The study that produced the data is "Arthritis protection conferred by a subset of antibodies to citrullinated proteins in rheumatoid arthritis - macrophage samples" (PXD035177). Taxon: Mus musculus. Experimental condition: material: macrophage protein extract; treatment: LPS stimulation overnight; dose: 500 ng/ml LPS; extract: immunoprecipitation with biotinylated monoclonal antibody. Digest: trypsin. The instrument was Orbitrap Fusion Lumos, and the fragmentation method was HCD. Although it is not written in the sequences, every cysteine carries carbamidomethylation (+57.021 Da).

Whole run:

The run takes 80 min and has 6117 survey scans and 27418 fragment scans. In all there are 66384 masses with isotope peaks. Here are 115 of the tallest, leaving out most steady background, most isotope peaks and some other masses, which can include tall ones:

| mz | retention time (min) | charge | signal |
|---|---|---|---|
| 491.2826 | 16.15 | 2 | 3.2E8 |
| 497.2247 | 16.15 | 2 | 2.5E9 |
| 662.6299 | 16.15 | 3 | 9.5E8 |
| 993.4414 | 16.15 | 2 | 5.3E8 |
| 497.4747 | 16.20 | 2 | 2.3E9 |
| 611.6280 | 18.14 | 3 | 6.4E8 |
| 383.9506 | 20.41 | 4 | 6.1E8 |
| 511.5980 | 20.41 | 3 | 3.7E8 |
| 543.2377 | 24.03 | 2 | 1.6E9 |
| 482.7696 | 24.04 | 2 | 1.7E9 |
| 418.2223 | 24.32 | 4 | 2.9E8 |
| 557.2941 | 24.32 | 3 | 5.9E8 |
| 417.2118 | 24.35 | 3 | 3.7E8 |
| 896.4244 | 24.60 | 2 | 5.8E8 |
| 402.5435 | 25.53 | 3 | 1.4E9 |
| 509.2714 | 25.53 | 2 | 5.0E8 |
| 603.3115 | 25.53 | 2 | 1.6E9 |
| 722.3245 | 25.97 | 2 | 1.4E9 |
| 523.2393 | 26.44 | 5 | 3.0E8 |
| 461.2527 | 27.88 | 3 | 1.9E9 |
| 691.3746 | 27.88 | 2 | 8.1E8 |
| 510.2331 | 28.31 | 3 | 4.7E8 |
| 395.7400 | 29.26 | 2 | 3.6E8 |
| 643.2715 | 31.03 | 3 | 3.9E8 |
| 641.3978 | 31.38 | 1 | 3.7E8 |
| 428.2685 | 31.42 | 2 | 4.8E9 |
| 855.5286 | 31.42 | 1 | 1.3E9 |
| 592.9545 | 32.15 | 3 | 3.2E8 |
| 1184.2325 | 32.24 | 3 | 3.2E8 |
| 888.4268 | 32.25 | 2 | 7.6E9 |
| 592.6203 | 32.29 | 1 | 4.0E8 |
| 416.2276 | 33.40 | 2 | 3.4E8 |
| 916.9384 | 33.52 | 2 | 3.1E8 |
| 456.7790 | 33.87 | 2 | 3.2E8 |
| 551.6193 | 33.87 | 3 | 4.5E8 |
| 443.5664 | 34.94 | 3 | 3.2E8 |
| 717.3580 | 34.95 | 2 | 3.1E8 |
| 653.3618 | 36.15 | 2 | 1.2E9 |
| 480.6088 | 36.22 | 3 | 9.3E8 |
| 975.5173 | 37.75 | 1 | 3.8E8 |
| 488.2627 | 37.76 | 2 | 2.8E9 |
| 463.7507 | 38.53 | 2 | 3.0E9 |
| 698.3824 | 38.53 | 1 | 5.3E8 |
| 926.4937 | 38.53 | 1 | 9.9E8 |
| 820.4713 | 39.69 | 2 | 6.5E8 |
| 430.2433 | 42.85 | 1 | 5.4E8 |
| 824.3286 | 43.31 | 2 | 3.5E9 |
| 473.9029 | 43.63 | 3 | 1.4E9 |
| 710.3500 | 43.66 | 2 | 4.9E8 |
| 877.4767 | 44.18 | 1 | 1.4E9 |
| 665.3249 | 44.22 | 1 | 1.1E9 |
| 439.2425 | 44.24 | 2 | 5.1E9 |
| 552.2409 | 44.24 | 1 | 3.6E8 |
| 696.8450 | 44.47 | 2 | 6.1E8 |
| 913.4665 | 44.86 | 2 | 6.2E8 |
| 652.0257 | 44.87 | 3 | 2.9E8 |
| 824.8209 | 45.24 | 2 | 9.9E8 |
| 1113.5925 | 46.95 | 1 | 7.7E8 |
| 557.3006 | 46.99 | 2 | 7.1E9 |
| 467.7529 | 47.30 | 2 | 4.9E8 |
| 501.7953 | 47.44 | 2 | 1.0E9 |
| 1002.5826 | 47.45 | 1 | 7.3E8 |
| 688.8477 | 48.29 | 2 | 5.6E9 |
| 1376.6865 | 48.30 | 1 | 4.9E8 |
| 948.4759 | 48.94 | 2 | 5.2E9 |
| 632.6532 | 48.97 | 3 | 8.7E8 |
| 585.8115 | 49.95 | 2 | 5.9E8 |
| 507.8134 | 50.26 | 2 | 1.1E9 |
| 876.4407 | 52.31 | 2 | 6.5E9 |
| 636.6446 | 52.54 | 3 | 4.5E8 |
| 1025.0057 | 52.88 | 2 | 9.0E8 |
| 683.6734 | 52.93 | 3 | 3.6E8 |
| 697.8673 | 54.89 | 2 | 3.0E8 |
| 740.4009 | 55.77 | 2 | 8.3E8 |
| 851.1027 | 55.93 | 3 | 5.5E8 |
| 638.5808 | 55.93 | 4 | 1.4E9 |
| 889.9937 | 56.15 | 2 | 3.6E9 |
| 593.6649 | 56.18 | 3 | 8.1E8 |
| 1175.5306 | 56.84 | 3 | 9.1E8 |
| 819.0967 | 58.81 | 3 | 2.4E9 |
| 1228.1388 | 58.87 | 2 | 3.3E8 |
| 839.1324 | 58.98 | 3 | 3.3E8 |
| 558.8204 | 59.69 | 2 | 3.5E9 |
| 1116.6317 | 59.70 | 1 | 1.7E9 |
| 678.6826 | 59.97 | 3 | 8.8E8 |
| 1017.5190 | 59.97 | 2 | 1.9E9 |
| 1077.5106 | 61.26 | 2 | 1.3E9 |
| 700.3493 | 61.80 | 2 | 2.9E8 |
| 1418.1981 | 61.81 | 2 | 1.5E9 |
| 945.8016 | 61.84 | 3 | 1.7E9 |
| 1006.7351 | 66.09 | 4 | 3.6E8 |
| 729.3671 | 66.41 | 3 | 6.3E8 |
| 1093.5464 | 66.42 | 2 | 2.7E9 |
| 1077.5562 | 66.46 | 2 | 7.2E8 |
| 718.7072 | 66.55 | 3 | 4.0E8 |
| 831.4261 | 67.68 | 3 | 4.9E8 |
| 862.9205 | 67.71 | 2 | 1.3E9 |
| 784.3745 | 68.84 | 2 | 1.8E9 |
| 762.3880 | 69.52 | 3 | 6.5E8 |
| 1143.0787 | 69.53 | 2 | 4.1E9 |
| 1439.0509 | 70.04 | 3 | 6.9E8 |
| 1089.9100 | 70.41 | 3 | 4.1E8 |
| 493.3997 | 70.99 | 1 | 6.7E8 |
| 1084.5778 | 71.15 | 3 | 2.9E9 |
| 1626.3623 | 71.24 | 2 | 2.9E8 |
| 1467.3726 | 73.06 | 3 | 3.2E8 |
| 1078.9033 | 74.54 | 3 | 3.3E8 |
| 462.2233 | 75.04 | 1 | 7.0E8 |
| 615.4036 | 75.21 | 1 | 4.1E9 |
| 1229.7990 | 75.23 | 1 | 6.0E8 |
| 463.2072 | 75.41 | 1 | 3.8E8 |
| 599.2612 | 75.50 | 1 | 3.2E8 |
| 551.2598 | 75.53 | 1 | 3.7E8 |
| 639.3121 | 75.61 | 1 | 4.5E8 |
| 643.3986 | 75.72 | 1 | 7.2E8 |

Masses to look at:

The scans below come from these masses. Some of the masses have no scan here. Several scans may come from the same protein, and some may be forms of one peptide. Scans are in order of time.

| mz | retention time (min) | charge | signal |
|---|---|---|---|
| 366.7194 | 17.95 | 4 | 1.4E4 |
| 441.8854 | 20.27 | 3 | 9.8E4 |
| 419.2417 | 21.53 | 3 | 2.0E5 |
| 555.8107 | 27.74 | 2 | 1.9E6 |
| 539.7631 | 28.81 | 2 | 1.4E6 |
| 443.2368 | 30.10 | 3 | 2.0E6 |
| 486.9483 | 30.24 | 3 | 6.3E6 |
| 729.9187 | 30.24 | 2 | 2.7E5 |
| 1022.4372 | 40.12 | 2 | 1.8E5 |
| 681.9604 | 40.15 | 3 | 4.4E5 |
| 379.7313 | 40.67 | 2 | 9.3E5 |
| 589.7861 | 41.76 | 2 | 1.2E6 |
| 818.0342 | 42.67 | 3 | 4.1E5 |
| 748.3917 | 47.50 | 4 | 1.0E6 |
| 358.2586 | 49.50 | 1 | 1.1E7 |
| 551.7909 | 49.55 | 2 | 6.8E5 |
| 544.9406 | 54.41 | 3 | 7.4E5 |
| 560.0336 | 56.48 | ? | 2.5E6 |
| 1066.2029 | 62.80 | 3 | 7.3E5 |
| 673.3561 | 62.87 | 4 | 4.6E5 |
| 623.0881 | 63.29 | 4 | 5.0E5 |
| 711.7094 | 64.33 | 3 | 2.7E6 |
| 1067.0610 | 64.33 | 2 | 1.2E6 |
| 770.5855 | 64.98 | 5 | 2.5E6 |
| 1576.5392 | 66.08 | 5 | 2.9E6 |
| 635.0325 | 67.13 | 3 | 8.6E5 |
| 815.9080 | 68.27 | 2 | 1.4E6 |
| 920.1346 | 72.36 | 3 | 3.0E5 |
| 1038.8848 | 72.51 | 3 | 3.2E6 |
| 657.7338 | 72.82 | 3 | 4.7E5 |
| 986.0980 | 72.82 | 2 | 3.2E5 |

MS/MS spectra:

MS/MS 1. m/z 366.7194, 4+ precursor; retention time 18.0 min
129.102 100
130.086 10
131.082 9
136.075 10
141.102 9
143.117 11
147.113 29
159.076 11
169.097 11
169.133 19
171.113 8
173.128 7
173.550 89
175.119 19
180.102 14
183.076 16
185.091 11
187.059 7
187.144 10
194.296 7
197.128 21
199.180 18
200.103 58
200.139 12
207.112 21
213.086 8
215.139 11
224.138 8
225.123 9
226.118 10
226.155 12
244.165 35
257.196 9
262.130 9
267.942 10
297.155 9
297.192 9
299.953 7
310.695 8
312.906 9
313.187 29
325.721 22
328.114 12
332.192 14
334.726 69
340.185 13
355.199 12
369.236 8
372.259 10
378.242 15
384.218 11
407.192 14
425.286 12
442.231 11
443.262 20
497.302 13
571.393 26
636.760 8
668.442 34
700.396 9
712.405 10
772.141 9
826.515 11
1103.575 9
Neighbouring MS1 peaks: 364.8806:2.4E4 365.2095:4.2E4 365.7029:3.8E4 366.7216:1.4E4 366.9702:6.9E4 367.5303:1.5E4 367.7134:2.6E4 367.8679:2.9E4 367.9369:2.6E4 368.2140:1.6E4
Best match: AQLEPVASPAKKPK
Estimated confidence: 99%
Marked peaks:
129.102 → y1-H2O
334.726 → y6++
200.103 → b2
244.165 → y2
668.442 → y6
313.187 → b3
147.113 → y1
571.393 → y5
183.076 → b2-NH3
378.242 → y7++
340.185 → internal-LEP
425.286 → internal-PAKK
226.155 → y2-H2O
355.199 → internal-PVAS
442.231 → b4
826.515 → y8
130.086 → y1-NH3
372.259 → y3
297.192 → internal-PAK
369.236 → y7-H2O++

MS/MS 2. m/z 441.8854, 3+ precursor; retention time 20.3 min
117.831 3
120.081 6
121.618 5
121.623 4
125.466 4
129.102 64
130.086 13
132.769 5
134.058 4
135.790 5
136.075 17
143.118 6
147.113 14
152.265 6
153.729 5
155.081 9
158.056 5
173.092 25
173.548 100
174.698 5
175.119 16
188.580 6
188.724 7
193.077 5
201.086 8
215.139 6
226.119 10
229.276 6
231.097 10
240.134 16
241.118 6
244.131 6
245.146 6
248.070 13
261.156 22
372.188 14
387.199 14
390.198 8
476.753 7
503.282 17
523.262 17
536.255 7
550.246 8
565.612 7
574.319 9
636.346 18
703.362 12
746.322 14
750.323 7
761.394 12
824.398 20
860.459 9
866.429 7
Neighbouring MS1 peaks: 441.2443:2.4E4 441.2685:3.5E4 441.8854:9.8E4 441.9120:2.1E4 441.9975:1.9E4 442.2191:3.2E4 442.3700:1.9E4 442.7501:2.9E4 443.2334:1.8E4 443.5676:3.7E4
Best match: AEEKYEALENK
Estimated confidence: 99%
Marked peaks:
129.102 → y1-H2O
173.092 → a2
261.156 → y2
503.282 → y4
136.075 → immonium Y
372.188 → y3-H2O
147.113 → y1
130.086 → y1-NH3
703.362 → y6
574.319 → y5
550.246 → internal-EEKY
201.086 → b2
390.198 → y3
866.429 → y7
750.323 → b6
244.131 → y2-NH3

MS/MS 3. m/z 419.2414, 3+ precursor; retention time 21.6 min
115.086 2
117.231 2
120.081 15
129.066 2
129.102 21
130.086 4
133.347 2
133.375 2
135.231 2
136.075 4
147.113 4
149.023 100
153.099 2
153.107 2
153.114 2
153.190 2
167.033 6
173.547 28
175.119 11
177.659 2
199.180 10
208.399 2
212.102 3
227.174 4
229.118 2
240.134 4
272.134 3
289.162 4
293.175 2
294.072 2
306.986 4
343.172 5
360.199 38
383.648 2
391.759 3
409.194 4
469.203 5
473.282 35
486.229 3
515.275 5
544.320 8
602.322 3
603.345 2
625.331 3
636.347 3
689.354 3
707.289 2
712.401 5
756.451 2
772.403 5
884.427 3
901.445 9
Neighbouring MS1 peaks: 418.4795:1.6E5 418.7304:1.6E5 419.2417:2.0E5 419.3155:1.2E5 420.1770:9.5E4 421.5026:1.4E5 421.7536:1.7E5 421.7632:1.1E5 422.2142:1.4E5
Best match: LLKENNALANR
Estimated confidence: 99%
Marked peaks:
360.199 → y3
473.282 → y4
175.119 → y1
199.180 → a2
901.445 → y8
544.320 → y5
712.401 → b6
343.172 → y3-NH3
772.403 → y7
515.275 → y9++
289.162 → y2
227.174 → b2
272.134 → y2-NH3
884.427 → y8-NH3
486.229 → internal-KENN

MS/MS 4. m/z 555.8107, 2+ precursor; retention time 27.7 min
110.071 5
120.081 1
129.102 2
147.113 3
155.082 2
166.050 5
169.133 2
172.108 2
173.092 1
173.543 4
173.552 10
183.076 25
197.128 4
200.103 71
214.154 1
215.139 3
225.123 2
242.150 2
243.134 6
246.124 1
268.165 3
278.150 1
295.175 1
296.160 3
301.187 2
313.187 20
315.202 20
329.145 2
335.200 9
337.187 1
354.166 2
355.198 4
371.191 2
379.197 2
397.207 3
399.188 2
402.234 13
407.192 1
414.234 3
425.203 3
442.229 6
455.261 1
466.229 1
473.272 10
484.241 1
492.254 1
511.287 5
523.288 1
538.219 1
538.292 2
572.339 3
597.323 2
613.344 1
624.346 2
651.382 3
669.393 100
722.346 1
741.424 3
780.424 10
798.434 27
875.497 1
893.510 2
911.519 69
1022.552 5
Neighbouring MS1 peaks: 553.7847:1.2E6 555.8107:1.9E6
Against scan 1, this peptide measures about 353.24 Da lighter. Shared peaks include that scan's b2, b3, b4 and y1. Moved by the same mass: scan 1's y6 to 315.202 (y3 here), y8 to 473.272 (y5 here).
Best match: AQLEPVASPAK
Estimated confidence: 99%
Marked peaks:
669.393 → y7
200.103 → b2
911.519 → y9
798.434 → y8
183.076 → b2-NH3
313.187 → b3
315.202 → y3
402.234 → y4
473.272 → y5
780.424 → y8-H2O
335.200 → y7++
243.134 → internal-LE
442.229 → b4
1022.552 → y10-NH3
511.287 → y10-H2O++
197.128 → internal-PV
355.198 → internal-PVAS
651.382 → y7-H2O
425.203 → b4-NH3
268.165 → internal-PVA
572.339 → y6
215.139 → internal-LE-CO
397.207 → internal-EPVA
296.160 → b3-NH3
147.113 → y1
414.234 → a4
172.108 → a2
129.102 → y1-H2O
242.150 → internal-QL
169.133 → internal-PV-CO
225.123 → internal-LE-H2O
371.191 → internal-QLE
893.510 → y9-H2O
214.154 → internal-QL-CO
523.288 → internal-PVASPA
455.261 → y5-H2O
295.175 → b3-H2O

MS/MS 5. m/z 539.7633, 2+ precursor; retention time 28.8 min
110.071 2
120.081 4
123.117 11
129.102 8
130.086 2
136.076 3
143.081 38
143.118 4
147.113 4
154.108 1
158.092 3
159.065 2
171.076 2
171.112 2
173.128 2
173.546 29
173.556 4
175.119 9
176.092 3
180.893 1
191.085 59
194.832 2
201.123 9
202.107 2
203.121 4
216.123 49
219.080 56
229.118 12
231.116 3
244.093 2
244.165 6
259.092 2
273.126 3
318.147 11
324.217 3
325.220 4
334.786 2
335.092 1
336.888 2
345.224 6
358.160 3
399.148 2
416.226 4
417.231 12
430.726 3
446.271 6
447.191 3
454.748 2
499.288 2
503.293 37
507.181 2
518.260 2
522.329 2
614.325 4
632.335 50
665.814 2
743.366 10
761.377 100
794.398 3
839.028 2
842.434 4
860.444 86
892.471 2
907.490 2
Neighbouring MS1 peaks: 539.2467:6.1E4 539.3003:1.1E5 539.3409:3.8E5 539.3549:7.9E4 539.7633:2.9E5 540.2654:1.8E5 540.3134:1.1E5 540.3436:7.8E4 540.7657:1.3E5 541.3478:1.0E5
Best match: SMVEEGTGLR
Estimated confidence: 99%
Marked peaks:
761.377 → y7
860.444 → y8
191.085 → a2
219.080 → b2
632.335 → y6
503.293 → y5
229.118 → internal-VE
318.147 → b3
743.366 → y7-H2O
175.119 → y1
201.123 → internal-VE-CO
345.224 → y3
446.271 → y4
203.121 → internal-MV-CO
614.325 → y6-H2O
842.434 → y8-H2O
143.118 → internal-GL-CO
358.160 → internal-VEE
158.092 → y1-NH3
430.726 → y8++
231.116 → internal-MV
447.191 → b4
171.112 → internal-GL
259.092 → internal-EE

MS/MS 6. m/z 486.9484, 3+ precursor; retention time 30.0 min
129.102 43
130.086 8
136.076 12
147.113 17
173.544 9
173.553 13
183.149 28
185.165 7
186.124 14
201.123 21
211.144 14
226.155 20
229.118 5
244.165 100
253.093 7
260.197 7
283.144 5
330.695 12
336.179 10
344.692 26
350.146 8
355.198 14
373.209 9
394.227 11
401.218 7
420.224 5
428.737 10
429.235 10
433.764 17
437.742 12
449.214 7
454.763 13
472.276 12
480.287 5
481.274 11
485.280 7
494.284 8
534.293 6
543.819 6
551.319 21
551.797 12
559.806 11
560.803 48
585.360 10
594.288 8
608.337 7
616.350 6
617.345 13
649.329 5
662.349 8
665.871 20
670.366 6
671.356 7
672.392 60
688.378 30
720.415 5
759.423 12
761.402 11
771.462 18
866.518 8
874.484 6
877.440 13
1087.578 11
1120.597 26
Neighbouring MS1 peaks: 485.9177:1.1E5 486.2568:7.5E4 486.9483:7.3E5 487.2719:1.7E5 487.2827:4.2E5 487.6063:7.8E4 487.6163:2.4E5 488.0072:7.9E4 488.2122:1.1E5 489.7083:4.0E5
Best match: KPLPDHVSIVEPK
Estimated confidence: 99%
Marked peaks:
244.165 → y2
672.392 → y6
560.803 → y10++
129.102 → y1-H2O
688.378 → b6
183.149 → internal-PL-CO
344.692 → b6++
1120.597 → y10
201.123 → internal-SI
551.319 → b5
226.155 → b2
665.871 → y12++
771.462 → y7
147.113 → y1
211.144 → internal-PL
355.198 → y3-H2O
617.345 → y11++
454.763 → y8++
437.742 → b8++
472.276 → y4
551.797 → y10-H2O++
394.227 → b7++
481.274 → prec-NH3+++
429.235 → internal-SIVE
428.737 → b8-H2O++
336.179 → b6-NH3++
585.360 → y5
373.209 → y3
494.284 → b9++
130.086 → y1-NH3
350.146 → internal-PDH
671.356 → b6-NH3
253.093 → internal-DH
608.337 → b11++
485.280 → b9-H2O++
449.214 → internal-PDHV
543.819 → b10++
670.366 → b6-H2O
874.484 → b8
534.293 → b5-NH3
649.329 → internal-PDHVSI
229.118 → internal-VE

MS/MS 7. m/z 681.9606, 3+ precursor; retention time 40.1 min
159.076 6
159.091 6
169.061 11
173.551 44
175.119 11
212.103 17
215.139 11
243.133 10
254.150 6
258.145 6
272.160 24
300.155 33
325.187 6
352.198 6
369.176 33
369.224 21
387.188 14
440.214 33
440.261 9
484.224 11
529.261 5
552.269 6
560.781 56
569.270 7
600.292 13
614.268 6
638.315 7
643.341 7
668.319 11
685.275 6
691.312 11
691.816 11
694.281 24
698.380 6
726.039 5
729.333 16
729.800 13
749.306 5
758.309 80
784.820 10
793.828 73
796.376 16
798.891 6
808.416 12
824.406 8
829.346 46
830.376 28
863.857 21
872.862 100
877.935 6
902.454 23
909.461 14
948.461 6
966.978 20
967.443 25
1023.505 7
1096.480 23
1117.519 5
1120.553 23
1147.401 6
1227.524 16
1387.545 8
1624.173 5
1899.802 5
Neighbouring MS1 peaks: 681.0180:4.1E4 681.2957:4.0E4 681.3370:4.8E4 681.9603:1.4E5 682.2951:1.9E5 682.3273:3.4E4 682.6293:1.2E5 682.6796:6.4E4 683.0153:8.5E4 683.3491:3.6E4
Best match: (+42.01)-SGLSAAGACMEHTECAPPR
Estimated confidence: 99%
Marked peaks:
872.862 → y16++
758.309 → y13++
793.828 → y14++
829.346 → y15++
369.176 → b4-H2O
440.214 → b5-H2O
300.155 → b3
830.376 → y7
967.443 → y8
272.160 → a3
694.281 → y11++
1096.480 → y9
369.224 → y3
863.857 → y16-H2O++
729.333 → y6
1227.524 → y10
387.188 → b4
729.800 → y12++
600.292 → y5
175.119 → y1
484.224 → y8++
169.061 → b2-H2O
784.820 → y14-H2O++
440.261 → y4
1387.545 → y11
614.268 → y10++
685.275 → y11-H2O++
159.076 → a2
258.145 → internal-GLS
352.198 → y3-NH3
749.306 → y13-H2O++
529.261 → b6

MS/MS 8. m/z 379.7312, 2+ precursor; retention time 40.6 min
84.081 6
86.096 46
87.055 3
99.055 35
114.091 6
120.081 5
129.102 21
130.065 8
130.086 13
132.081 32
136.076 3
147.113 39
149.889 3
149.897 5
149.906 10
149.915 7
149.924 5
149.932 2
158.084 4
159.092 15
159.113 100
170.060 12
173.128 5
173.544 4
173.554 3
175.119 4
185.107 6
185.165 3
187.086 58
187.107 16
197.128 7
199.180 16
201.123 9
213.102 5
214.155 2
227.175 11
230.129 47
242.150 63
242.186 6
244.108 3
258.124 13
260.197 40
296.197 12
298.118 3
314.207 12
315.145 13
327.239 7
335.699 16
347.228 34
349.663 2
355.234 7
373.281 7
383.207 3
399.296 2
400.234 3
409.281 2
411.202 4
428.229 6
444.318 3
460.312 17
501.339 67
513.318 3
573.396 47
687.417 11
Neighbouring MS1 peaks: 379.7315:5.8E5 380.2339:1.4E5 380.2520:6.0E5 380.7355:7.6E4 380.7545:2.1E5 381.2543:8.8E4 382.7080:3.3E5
Best match: AWGALIK
Estimated confidence: 99%
Marked peaks:
501.339 → y5
242.150 → internal-GAL
230.129 → a2
86.096 → immonium L/I
260.197 → y2
147.113 → y1
129.102 → y1-H2O
335.699 → y6-NH3++
159.092 → immonium W
130.086 → y1-NH3
315.145 → b3
258.124 → b2
687.417 → y6
373.281 → y3
355.234 → internal-GALI
242.186 → y2-H2O
428.229 → internal-WGAL
84.081 → immonium K-NH3
444.318 → y4

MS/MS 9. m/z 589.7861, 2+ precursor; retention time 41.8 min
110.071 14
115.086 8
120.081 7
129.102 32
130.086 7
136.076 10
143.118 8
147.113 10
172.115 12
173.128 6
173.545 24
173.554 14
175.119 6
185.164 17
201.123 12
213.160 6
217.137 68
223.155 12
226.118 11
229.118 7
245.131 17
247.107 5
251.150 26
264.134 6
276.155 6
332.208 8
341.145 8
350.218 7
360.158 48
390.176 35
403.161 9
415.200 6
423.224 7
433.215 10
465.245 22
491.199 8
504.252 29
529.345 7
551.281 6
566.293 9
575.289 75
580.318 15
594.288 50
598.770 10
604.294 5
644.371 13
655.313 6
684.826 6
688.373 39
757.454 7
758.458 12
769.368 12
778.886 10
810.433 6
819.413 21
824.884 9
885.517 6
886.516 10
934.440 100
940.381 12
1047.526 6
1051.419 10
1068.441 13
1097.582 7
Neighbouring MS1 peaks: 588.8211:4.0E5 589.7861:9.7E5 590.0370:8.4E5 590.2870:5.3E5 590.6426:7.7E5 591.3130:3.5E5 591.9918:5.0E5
Best match: MIDMLAANSGR
Estimated confidence: 99%
Marked peaks:
934.440 → y9
575.289 → y6
217.137 → a2
360.158 → b3
688.373 → y7
504.252 → y5
819.413 → y8
245.131 → b2
201.123 → internal-ID-CO
433.215 → y4
491.199 → b4
229.118 → internal-ID
175.119 → y1
415.200 → y4-H2O
1047.526 → y10

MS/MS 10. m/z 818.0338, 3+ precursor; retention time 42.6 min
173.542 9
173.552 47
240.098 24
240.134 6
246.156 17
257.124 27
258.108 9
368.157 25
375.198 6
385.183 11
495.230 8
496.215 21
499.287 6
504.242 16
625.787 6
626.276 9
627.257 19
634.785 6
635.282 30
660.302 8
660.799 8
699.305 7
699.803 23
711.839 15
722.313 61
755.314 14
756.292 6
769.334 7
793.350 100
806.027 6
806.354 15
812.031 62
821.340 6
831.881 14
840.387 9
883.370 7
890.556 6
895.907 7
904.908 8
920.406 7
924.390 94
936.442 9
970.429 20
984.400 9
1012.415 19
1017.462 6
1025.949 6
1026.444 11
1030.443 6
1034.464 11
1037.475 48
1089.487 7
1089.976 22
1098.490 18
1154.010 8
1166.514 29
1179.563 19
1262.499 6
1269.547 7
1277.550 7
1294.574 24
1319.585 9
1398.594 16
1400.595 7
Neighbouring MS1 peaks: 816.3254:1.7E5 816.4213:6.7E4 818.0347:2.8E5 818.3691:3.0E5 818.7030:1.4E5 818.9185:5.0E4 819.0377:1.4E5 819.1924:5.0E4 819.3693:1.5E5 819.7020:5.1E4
Best match: QQQQMEQEKQELMASMEEAR
Estimated confidence: 99%
Marked peaks:
793.350 → y7
924.390 → y8
812.031 → prec-H2O+++
722.313 → y6
1037.475 → y9
635.282 → y5
1166.514 → y10
257.124 → b2
368.157 → b3-NH3
1294.574 → y11
240.098 → b2-NH3
699.803 → b11-NH3++
1089.976 → y18-NH3++
496.215 → b4-NH3
970.429 → y16++
1012.415 → b8-H2O
627.257 → b5-NH3
1098.490 → y18++
246.156 → y2
504.242 → y4
1398.594 → b11-NH3
711.839 → y12++
831.881 → y14-NH3++
755.314 → b6-H2O
385.183 → b3
1026.444 → y17-NH3++ 13C
1034.464 → y17++
840.387 → y14++
626.276 → b5-H2O
258.108 → internal-EQ
1154.010 → y19-NH3++
495.230 → b4-H2O
904.908 → y15++
883.370 → b7-H2O
895.907 → y15-H2O++
1089.487 → y18-H2O++
1277.550 → y11-NH3
1269.547 → b10-NH3
699.305 → b11-H2O++
756.292 → b6-NH3
375.198 → y3
499.287 → internal-KQEL
634.785 → b10-H2O++
1025.949 → y17-NH3++

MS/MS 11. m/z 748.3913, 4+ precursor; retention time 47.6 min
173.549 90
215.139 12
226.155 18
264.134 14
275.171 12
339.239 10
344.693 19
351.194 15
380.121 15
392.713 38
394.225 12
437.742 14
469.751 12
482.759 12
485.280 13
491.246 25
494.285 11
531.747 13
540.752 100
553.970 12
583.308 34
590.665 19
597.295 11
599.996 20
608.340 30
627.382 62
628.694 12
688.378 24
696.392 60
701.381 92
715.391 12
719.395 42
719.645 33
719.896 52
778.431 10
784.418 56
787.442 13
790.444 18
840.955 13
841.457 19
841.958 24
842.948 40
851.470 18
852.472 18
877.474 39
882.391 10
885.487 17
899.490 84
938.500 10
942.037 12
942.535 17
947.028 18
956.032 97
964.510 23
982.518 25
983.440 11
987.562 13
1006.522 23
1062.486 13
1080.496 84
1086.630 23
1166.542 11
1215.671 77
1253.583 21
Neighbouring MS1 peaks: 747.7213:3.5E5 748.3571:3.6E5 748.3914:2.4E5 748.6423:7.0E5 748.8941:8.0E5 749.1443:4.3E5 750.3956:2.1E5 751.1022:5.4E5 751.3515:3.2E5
Compared with scan 6, this peptide measures about 1531.71 Da heavier. Shared peaks include scan 6's b2, b6, b6++, b7++, b8++, b9++ and b11++.
Best match: KPLPDHVSIVEPKDEILPTT(+79.97)PISEQK
Estimated confidence: 99%
Marked peaks:
540.752 → y9++
956.032 → b17++
701.381 → y6
1080.496 → y9
899.490 → b16++
1215.671 → b11
696.392 → internal-PKDEIL
784.418 → y7-H3PO4
842.948 → b15++
392.713 → y7-H3PO4++
583.308 → internal-PKDEI
608.340 → b11++
982.518 → y9-H3PO4
491.246 → y4
688.378 → b6
1086.630 → b10
599.996 → b16+++
344.693 → b6++
947.028 → b17-H2O++
226.155 → b2
380.121 → internal-PTT(+79.97)
351.194 → y6++
437.742 → b8++
1062.486 → y9-H2O
485.280 → b9-H2O++
987.562 → b9
531.747 → y9-H2O++
787.442 → b7
394.225 → b7++
275.171 → y2
983.440 → y8
597.295 → y10++
494.285 → b9++
778.431 → b14++
339.239 → b3
882.391 → y7

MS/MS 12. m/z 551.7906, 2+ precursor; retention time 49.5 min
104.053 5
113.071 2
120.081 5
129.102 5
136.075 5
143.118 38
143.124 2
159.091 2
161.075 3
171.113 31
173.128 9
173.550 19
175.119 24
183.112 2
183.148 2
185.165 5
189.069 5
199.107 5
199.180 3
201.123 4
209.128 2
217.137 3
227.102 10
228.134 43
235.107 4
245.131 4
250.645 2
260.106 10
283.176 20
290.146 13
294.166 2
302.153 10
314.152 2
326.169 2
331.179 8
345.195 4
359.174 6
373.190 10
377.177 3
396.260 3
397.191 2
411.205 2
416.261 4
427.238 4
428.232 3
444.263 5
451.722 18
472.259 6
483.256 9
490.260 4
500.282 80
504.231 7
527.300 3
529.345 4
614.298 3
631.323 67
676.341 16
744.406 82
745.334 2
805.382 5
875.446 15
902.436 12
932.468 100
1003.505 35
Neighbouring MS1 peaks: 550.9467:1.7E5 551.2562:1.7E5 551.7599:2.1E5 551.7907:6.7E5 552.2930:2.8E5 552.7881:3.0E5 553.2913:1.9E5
Best match: VAGMLMPLDR
Estimated confidence: 99%
Marked peaks:
932.468 → y8
744.406 → y6
500.282 → y4
631.323 → y5
228.134 → b3
143.118 → a2
1003.505 → y9
171.113 → b2
175.119 → y1
875.446 → y7
290.146 → y2
260.106 → internal-AGM
373.190 → internal-AGML
302.153 → internal-GML
483.256 → y4-NH3
331.179 → a4
472.259 → b5
359.174 → b4
444.263 → a5
104.053 → immonium M
189.069 → internal-GM
245.131 → internal-ML
614.298 → y5-NH3
217.137 → internal-ML-CO
161.075 → internal-GM-CO
326.169 → internal-PLD

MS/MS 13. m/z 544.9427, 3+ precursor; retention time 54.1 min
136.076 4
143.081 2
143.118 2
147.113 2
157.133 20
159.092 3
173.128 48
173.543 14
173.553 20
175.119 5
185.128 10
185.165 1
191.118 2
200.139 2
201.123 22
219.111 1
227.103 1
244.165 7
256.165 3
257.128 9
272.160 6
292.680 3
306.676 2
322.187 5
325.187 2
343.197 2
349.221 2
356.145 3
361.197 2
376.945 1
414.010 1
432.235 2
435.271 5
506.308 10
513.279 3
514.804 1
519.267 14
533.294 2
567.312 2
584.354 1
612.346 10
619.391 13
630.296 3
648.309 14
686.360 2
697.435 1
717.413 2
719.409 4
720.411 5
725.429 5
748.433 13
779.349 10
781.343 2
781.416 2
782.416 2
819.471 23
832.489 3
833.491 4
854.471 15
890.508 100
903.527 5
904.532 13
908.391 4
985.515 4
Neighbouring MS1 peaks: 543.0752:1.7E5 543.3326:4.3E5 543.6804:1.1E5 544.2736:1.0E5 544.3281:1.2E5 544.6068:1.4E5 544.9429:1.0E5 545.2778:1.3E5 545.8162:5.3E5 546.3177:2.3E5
Best match: NLREVLEMESAWR
Estimated confidence: 99%
Marked peaks:
854.471 → b7
648.309 → y5
519.267 → y4
612.346 → b5
779.349 → y6
725.429 → b6
175.119 → y1
908.391 → y7
985.515 → b8
513.279 → b4
630.296 → y5-H2O
159.092 → immonium W
361.197 → y2
432.235 → y3
306.676 → b5++
200.139 → a2
697.435 → a6
584.354 → a5

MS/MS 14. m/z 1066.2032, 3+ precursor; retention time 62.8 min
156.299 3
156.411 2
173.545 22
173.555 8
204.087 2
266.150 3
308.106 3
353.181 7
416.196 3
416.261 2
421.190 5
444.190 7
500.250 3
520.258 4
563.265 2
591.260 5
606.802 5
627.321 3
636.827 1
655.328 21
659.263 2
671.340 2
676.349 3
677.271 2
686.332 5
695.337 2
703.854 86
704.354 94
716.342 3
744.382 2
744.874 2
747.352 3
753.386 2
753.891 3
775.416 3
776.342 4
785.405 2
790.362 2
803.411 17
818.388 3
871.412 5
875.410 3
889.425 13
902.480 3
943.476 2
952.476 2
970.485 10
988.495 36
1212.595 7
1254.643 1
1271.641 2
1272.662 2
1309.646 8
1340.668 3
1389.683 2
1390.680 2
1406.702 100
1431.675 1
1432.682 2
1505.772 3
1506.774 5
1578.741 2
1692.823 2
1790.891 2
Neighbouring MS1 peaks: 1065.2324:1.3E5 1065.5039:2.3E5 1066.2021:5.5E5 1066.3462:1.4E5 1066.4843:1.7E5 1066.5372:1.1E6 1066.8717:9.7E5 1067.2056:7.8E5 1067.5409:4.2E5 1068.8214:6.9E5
Best match: VLSGSSSEAAVPSVCFLVPPPNQEAQEAVAR
Estimated confidence: 90%
Marked peaks:
1406.702 → y13
704.354 → y13++ 13C
703.854 → y13++
988.495 → b11
655.328 → y12++
889.425 → b10
970.485 → b11-H2O
1309.646 → y12
1212.595 → y11
444.190 → internal-PSVC
591.260 → internal-PSVCF
871.412 → b10-H2O
606.802 → y11++
1506.774 → y14 13C
421.190 → internal-CFL
520.258 → internal-VCFL
1505.772 → y14
818.388 → b9
753.891 → y14++ 13C
308.106 → internal-CF
747.352 → b8
1790.891 → b18
1432.682 → b15 13C
744.382 → y14-H2O++
1578.741 → b16
753.386 → y14++
416.261 → y4
1271.641 → b14
1390.680 → y13-NH3 13C
744.874 → y14-NH3++
1389.683 → y13-NH3
695.337 → y13-NH3++
1431.675 → b15

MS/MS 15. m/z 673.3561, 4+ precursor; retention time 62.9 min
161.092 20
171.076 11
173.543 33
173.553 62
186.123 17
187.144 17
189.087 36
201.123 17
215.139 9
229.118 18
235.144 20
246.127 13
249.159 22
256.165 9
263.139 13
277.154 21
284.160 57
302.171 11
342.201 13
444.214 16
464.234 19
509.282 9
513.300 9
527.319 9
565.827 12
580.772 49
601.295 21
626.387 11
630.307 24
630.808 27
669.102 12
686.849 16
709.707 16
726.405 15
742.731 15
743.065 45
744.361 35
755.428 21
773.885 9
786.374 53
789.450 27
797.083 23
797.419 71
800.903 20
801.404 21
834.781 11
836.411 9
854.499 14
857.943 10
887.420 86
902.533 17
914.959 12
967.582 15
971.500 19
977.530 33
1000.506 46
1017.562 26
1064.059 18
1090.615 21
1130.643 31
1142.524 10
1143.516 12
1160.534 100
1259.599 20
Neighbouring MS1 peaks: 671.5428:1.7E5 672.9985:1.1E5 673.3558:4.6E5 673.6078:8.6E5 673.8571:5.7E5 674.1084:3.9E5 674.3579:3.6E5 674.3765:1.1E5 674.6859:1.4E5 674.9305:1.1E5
Best match: STIYVGKLDIIDLVCLTGQHSTEK
Estimated confidence: 99%
Marked peaks:
1160.534 → y10
887.420 → y8
284.160 → b3-H2O
786.374 → y7
580.772 → y10++
1000.506 → y9
743.065 → b20+++
189.087 → b2
744.361 → y13++
977.530 → b9
630.808 → y11++ 13C
630.307 → y11++
797.083 → y21+++
249.159 → internal-IY-CO
601.295 → y5
801.404 → y14++ 13C
277.154 → internal-IY
1090.615 → b10
235.144 → internal-YV-CO
161.092 → a2
1259.599 → y11
800.903 → y14++
464.234 → y4
971.500 → y17++
1064.059 → y19++
229.118 → internal-LD
186.123 → internal-GK
187.144 → internal-TI-CO
201.123 → internal-LD-CO
709.707 → y19+++
686.849 → y12++
444.214 → y8++
742.731 → y20+++
342.201 → internal-LDI
263.139 → internal-YV
914.959 → y16++
1143.516 → y10-NH3
669.102 → prec-NH3++++
171.076 → b2-H2O
834.781 → y22+++
302.171 → b3
1142.524 → y10-H2O
215.139 → internal-TI

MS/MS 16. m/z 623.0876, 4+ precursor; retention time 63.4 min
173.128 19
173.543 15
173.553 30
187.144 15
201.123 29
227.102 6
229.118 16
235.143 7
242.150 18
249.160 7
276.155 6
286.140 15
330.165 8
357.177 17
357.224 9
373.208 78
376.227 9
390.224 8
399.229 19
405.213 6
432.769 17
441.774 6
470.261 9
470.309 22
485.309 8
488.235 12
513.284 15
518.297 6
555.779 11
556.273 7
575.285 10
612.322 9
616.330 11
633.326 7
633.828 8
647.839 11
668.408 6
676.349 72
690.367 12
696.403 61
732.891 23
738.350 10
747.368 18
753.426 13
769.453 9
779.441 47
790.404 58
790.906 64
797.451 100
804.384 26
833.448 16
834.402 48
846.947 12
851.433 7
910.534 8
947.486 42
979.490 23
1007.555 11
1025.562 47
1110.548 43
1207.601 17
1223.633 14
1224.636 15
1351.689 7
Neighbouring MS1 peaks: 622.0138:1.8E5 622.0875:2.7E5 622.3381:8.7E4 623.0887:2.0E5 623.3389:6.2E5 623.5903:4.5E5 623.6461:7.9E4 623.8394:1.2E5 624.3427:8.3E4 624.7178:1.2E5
Best match: SIRLPETIDLGALYLSMKDPEK
Estimated confidence: 99%
Marked peaks:
797.451 → b7
373.208 → y3
676.349 → y12++
790.906 → y14++ 13C
696.403 → b6
790.404 → y14++
834.402 → y7
1025.562 → b9
779.441 → b7-H2O
1110.548 → y9
947.486 → y8
201.123 → b2
732.891 → y13++
470.309 → b4
399.229 → b7++
173.128 → a2
242.150 → internal-LGA
747.368 → y6
357.177 → internal-DLGA
229.118 → internal-ID
513.284 → b9++
1224.636 → y10 13C
286.140 → internal-DLG
1223.633 → y10
488.235 → y4
846.947 → y15++
647.839 → y11++
555.779 → y9++
1007.555 → b9-H2O
616.330 → y5
357.224 → b3
769.453 → a7
612.322 → y10++
910.534 → b8
390.224 → b7-H2O++
330.165 → internal-TID
1351.689 → y12
276.155 → y2
405.213 → internal-GALY
227.102 → internal-PE
668.408 → a6

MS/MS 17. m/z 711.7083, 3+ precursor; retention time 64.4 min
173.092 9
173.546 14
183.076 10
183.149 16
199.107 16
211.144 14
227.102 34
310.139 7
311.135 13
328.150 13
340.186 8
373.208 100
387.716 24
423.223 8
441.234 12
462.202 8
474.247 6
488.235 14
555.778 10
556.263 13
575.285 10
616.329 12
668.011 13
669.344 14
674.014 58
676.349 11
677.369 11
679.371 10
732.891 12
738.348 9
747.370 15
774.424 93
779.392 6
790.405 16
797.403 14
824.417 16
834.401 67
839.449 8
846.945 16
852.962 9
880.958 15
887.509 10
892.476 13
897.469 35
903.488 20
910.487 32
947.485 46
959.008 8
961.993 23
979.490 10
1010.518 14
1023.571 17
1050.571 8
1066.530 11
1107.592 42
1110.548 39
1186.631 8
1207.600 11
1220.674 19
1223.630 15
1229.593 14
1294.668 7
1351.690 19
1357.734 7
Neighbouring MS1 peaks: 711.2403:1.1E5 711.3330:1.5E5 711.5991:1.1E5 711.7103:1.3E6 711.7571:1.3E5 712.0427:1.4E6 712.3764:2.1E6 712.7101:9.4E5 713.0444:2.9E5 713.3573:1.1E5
Against scan 16, the neutral mass is about 356.22 Da lighter. The peaks in common include scan 16's y9, y9++, y10, y12, y12++, y13++, y14++ and y15++. Moved by the same mass: scan 16's b6 to 340.186 (b3 here), b7 to 441.234 (b4 here), b9 to 669.344 (b6 here).
Best match: LPETIDLGALYLSMKDPEK
Estimated confidence: 99%
Marked peaks:
373.208 → y3
834.401 → y7
674.014 → y18+++
947.485 → y8
1110.548 → y9
897.469 → y16++
227.102 → internal-PE
910.487 → b9
961.993 → y17++
1351.690 → y12
1023.571 → b10
790.405 → y14++
183.149 → a2
199.107 → internal-PE-CO
846.945 → y15++
1223.630 → y10
880.958 → b16++
747.370 → y6
1010.518 → y18++
211.144 → b2
488.235 → y4
669.344 → b6
556.263 → internal-PETID
892.476 → b9-H2O
328.150 → internal-PET
616.329 → y5
732.891 → y13++
441.234 → b4
676.349 → y12++
555.778 → y9++
423.223 → b4-H2O
1186.631 → b11
340.186 → b3
462.202 → internal-SMKD
839.449 → b8
1294.668 → y11
310.139 → internal-PET-H2O
474.247 → y8++

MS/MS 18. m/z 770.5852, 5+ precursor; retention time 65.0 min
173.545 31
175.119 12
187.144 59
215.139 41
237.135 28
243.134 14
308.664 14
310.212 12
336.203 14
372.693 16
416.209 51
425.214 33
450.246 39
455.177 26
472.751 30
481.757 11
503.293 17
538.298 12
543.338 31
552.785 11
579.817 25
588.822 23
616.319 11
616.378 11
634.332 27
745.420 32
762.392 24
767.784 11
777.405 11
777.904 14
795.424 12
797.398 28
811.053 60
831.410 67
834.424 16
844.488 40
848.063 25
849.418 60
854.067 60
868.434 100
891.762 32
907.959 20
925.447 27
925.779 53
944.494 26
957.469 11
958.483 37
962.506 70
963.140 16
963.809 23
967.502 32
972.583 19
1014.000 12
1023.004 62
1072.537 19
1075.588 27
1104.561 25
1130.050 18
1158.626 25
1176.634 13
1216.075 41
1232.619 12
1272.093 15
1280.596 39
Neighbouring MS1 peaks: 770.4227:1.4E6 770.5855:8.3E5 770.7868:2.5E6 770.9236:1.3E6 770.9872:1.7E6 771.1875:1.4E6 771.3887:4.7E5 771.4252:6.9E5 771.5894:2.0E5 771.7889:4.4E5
Best match: VHVNPSQSLLTLEGDDVETFNHALQHVAYMNTLR
Estimated confidence: 99%
Marked peaks:
868.434 → y7
962.506 → b9
831.410 → b8-H2O
1023.004 → y17++
849.418 → b8
811.053 → y21+++
854.067 → y22+++
187.144 → internal-LT-CO
925.779 → y24+++ 13C
416.209 → b8-H2O++
1216.075 → y21++
215.139 → internal-LT
1280.596 → y22++
450.246 → b4
958.483 → y16++
425.214 → b8++
891.762 → y23+++
967.502 → y8
472.751 → b9-H2O++
797.398 → y6
237.135 → b2
634.332 → b6
925.447 → y24+++
1075.588 → b10
944.494 → b9-H2O
1104.561 → y9
579.817 → b11-H2O++
1158.626 → b11-H2O
762.392 → b7
588.822 → b11++
907.959 → y15++
1072.537 → y18++
1130.050 → y19++
503.293 → y4
963.140 → y25+++
372.693 → b7-H2O++
834.424 → y14++
1272.093 → y22-NH3++
336.203 → b3
243.134 → internal-LE
777.904 → y13++ 13C
308.664 → b6-H2O++
1176.634 → b11
175.119 → y1
538.298 → b10++
1014.000 → y17-H2O++
1232.619 → y10
616.319 → b6-H2O
777.405 → y13++
481.757 → b9++
552.785 → y9++

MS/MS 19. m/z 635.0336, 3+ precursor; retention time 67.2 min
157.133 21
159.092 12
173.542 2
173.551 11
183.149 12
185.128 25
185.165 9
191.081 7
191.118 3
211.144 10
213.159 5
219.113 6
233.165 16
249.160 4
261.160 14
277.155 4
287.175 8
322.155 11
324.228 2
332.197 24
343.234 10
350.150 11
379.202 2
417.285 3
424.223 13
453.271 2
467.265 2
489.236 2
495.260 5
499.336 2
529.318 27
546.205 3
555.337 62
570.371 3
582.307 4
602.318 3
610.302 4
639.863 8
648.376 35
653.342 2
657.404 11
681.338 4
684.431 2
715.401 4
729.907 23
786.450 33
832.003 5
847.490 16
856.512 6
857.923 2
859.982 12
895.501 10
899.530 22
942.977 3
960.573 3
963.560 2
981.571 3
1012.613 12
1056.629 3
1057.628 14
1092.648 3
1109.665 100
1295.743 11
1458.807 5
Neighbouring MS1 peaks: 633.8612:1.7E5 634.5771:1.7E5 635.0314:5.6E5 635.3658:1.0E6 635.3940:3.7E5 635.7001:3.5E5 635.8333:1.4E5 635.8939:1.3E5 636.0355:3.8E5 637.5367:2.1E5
Best match: IAFLYWPLLESARPVK
Estimated confidence: 99%
Marked peaks:
1109.665 → y10
555.337 → y10++
648.376 → y11++
786.450 → y7
185.128 → b2
332.197 → b3
729.907 → y12++
899.530 → y8
157.133 → a2
233.165 → internal-FL-CO
261.160 → internal-FL
424.223 → internal-FLY
859.982 → y14++
183.149 → internal-PL-CO
159.092 → immonium W
1012.613 → y9
657.404 → y6
350.150 → internal-YW
322.155 → internal-YW-CO
1295.743 → y11
211.144 → internal-PL
895.501 → y15++
343.234 → y3
639.863 → y11-NH3++
219.113 → internal-AF
1458.807 → y12
495.260 → internal-AFLY
277.155 → internal-LY
610.302 → internal-FLYW
249.160 → internal-LY-CO
570.371 → y5
191.118 → internal-AF-CO
1092.648 → y10-NH3
324.228 → internal-PLL
499.336 → y4
453.271 → internal-PLLE

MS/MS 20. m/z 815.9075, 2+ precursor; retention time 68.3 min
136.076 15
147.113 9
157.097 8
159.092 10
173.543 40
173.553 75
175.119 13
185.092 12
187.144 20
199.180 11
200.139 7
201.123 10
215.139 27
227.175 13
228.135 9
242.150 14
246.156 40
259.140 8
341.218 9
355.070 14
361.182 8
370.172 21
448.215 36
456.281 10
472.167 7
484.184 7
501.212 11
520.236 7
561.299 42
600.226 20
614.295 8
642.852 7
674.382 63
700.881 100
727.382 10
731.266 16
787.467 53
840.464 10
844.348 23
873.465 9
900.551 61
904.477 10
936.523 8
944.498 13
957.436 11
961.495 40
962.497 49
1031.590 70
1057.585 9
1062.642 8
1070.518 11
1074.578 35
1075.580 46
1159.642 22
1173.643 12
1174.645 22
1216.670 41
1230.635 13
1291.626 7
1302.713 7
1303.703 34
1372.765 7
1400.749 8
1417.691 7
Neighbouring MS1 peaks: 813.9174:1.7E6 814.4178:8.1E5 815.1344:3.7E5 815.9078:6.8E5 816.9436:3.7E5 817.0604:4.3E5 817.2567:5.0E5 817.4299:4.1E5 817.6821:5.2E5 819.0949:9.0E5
Best match: DDPSGQMLLLLSDAR
Estimated confidence: 99%
Marked peaks:
700.881 → y13++
1031.590 → y9
674.382 → y6
900.551 → y8
787.467 → y7
561.299 → y5
1216.670 → y11
246.156 → y2
448.215 → y4
1303.703 → y12
844.348 → b8
1159.642 → y10
370.172 → internal-PSGQ
600.226 → b6
731.266 → b7
175.119 → y1
227.175 → internal-LL
185.092 → internal-PS
1070.518 → b10
501.212 → internal-PSGQM
199.180 → internal-LL-CO
957.436 → b9
201.123 → internal-LS
1400.749 → y13
157.097 → internal-PS-CO
361.182 → y3
614.295 → internal-PSGQML
472.167 → b5

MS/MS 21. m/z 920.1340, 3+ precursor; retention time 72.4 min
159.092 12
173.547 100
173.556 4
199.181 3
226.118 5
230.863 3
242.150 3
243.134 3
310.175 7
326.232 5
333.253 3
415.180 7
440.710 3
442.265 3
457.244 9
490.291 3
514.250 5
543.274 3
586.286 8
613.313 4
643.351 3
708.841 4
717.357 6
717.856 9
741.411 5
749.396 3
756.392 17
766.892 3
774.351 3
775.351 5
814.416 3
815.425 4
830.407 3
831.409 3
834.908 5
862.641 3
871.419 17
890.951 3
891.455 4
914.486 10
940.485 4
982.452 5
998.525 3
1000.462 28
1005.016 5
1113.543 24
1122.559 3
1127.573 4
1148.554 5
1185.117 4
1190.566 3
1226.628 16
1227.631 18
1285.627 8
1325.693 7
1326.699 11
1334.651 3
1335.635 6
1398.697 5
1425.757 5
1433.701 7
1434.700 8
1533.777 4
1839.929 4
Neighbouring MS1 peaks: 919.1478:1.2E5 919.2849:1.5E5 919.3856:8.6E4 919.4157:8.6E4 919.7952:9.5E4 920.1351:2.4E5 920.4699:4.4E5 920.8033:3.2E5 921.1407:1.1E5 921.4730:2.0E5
Best match: GSVFNTWKPMWVVLLEDGIEFYK
Estimated confidence: 99%
Marked peaks:
1000.462 → y8
1113.543 → y9
1227.631 → y10 13C
756.392 → y6
871.419 → y7
1226.628 → y10
159.092 → immonium W
457.244 → y3
717.856 → b12++ 13C
586.286 → y4
1434.700 → b12 13C
310.175 → y2
1433.701 → b12
415.180 → internal-PMW
1325.693 → y11
717.357 → b12++
1148.554 → b10
226.118 → b3-H2O
982.452 → y8-H2O
514.250 → internal-PMWV
613.313 → internal-PMWVV
1127.573 → y18++
708.841 → b12-NH3++
543.274 → internal-WKPM
766.892 → b13++
774.351 → b7-H2O
243.134 → internal-LE

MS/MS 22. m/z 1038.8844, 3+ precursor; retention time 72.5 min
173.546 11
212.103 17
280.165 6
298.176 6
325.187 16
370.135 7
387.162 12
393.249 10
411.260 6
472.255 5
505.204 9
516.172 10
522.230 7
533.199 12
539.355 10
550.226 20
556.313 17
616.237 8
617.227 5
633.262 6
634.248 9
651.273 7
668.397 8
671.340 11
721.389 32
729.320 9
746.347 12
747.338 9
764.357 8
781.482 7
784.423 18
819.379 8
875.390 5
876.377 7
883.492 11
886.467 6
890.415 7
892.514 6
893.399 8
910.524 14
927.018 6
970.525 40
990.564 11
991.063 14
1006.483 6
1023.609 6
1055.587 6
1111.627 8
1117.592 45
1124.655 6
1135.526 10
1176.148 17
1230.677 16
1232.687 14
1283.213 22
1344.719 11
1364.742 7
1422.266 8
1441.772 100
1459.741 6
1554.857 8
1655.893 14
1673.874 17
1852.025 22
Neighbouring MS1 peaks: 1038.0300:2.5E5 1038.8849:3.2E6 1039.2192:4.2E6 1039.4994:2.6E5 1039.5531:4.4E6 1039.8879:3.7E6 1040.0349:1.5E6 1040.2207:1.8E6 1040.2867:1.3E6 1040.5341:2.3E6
Best match: TGNNYTIELEKPVTLPNLFSVIDYFVK
Estimated confidence: 99%
Marked peaks:
1441.772 → y12
1117.592 → y9
970.525 → y8
721.389 → y12++
1283.213 → y22++
1852.025 → y16
550.226 → b5
784.423 → y6
556.313 → y4
212.103 → internal-PN
1176.148 → y20++
1673.874 → b15
1230.677 → y10
325.187 → internal-LPN
1232.687 → y21++
991.063 → y17++ 13C
1655.893 → y14
387.162 → b4
533.199 → b5-NH3
746.347 → b7-H2O
883.492 → y7
671.340 → y5
990.564 → y17++
1344.719 → y11
393.249 → y3
1135.526 → b10
634.248 → b6-NH3
747.338 → b7-NH3
1554.857 → y13
764.357 → b7
893.399 → b8
1111.627 → y19++
1364.742 → y23++
370.135 → b4-NH3
522.230 → a5
651.273 → b6
876.377 → b8-NH3
633.262 → b6-H2O
1006.483 → b9
280.165 → internal-PVT-H2O
1459.741 → b13
411.260 → internal-PVTL
298.176 → internal-PVT
875.390 → b8-H2O
472.255 → internal-PNLF

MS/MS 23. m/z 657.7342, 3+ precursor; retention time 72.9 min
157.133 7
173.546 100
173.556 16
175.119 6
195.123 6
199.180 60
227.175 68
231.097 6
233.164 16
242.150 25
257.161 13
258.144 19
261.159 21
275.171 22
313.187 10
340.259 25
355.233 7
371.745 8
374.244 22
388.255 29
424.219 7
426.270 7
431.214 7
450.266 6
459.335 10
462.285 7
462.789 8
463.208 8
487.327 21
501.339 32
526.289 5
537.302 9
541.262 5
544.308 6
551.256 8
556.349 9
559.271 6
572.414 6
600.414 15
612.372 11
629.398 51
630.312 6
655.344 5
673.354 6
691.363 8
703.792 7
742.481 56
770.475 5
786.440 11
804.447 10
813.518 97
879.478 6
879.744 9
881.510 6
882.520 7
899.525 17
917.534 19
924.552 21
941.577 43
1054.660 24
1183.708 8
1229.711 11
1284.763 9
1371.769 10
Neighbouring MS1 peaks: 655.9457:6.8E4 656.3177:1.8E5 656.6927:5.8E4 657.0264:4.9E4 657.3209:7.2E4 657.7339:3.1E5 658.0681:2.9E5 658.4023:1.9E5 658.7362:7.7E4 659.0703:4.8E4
Best match: LLLFLSTELQALQILQK
Estimated confidence: 99%
Marked peaks:
813.518 → y7
227.175 → b2
199.180 → a2
742.481 → y6
629.398 → y5
941.577 → y8
501.339 → y4
388.255 → y3
242.150 → internal-LQ
340.259 → b3
1054.660 → y9
275.171 → y2
374.244 → internal-LLF
261.159 → internal-LF
487.327 → b4
924.552 → y8-NH3
258.144 → y2-NH3
917.534 → b8
899.525 → b8-H2O
233.164 → internal-LF-CO
600.414 → b5
257.161 → y2-H2O
612.372 → y5-NH3
1229.711 → b11
459.335 → a4
313.187 → internal-LQA
371.745 → y6++
1183.708 → y10
431.214 → internal-LSTE
355.233 → internal-LQI
426.270 → internal-LQAL
231.097 → internal-TE
572.414 → a5
770.475 → b7-H2O

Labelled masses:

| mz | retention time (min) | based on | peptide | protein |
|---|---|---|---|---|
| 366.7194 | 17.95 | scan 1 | AQLEPVASPAKKPK | Plec |
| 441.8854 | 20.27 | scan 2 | AEEKYEALENK | Smc2 |
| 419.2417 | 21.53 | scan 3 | LLKENNALANR | Tnip3 |
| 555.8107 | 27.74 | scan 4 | AQLEPVASPAK | Plec |
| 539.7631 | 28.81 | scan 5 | SMVEEGTGLR | Plec |
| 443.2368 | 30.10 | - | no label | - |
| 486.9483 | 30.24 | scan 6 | KPLPDHVSIVEPK | Rps3 |
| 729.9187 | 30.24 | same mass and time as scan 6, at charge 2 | KPLPDHVSIVEPK | Rps3 |
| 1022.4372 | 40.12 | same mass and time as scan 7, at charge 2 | (+42.01)-SGLSAAGACMEHTECAPPR | Tnip3 |
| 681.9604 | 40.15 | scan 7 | (+42.01)-SGLSAAGACMEHTECAPPR | Tnip3 |
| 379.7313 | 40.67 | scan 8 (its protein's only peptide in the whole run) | AWGALIK | Ncbp3 (rests on one peptide) |
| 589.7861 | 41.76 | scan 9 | MIDMLAANSGR | Ddx46 |
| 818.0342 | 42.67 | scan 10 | QQQQMEQEKQELMASMEEAR | Plec |
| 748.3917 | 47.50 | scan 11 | KPLPDHVSIVEPKDEILPTT(+79.97)PISEQK | Rps3 |
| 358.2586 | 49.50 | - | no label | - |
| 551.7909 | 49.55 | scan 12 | VAGMLMPLDR | Plec |
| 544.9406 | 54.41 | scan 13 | NLREVLEMESAWR | Plec |
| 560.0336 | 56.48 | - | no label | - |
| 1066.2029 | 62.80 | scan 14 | VLSGSSSEAAVPSVCFLVPPPNQEAQEAVAR | Plec |
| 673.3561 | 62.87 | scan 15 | STIYVGKLDIIDLVCLTGQHSTEK | Stap1 |
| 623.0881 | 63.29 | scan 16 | SIRLPETIDLGALYLSMKDPEK | Plek |
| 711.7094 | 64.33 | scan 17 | LPETIDLGALYLSMKDPEK | Plek |
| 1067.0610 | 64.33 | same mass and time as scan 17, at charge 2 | LPETIDLGALYLSMKDPEK | Plek |
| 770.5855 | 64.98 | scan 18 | VHVNPSQSLLTLEGDDVETFNHALQHVAYMNTLR | Clstn3 |
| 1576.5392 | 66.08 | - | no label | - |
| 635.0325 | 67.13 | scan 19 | IAFLYWPLLESARPVK | Clstn3 |
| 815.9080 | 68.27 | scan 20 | DDPSGQMLLLLSDAR | Plec |
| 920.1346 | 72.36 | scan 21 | GSVFNTWKPMWVVLLEDGIEFYK | Plek |
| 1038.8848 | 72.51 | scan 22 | TGNNYTIELEKPVTLPNLFSVIDYFVK | Stap1 |
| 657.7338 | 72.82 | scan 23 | LLLFLSTELQALQILQK | Fam98b |
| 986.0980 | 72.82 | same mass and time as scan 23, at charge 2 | LLLFLSTELQALQILQK | Fam98b |

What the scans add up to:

- Scans 1, 4, 5, 10, 12, 13, 14 and 20: 8 peptides of Plectin (Plec, Q9QXS1). These scans cover residues 2-11, 986-1016, 1436-1449, 2682-2701, 3816-3828, 4011-4025 and 4597-4606 of its 4691 residues.
- Scans 3 and 7: 2 peptides of TNFAIP3 interacting protein 3 (Tnip3, A0A1D5RMN0). These scans cover residues 73-91 and 186-196 of its 279 residues.
- Scans 6 and 11: 2 peptides of Small ribosomal subunit protein uS3 (Rps3, P62908). These scans cover residues 202-227 of its 243 residues.
- Scans 15 and 22: 2 peptides of Signal-transducing adaptor protein 1 (Stap1, Q9JM90). These scans cover residues 62-85 and 234-260 of its 297 residues.
- Scans 16, 17 and 21: 3 peptides of Pleckstrin (Plek, Q9JHK5). These scans cover residues 15-37 and 117-138 of its 350 residues.
- Scans 18 and 19: 2 peptides of Calsyntenin-3 (Clstn3, Q99JH7). These scans cover residues 419-434 and 567-600 of its 956 residues.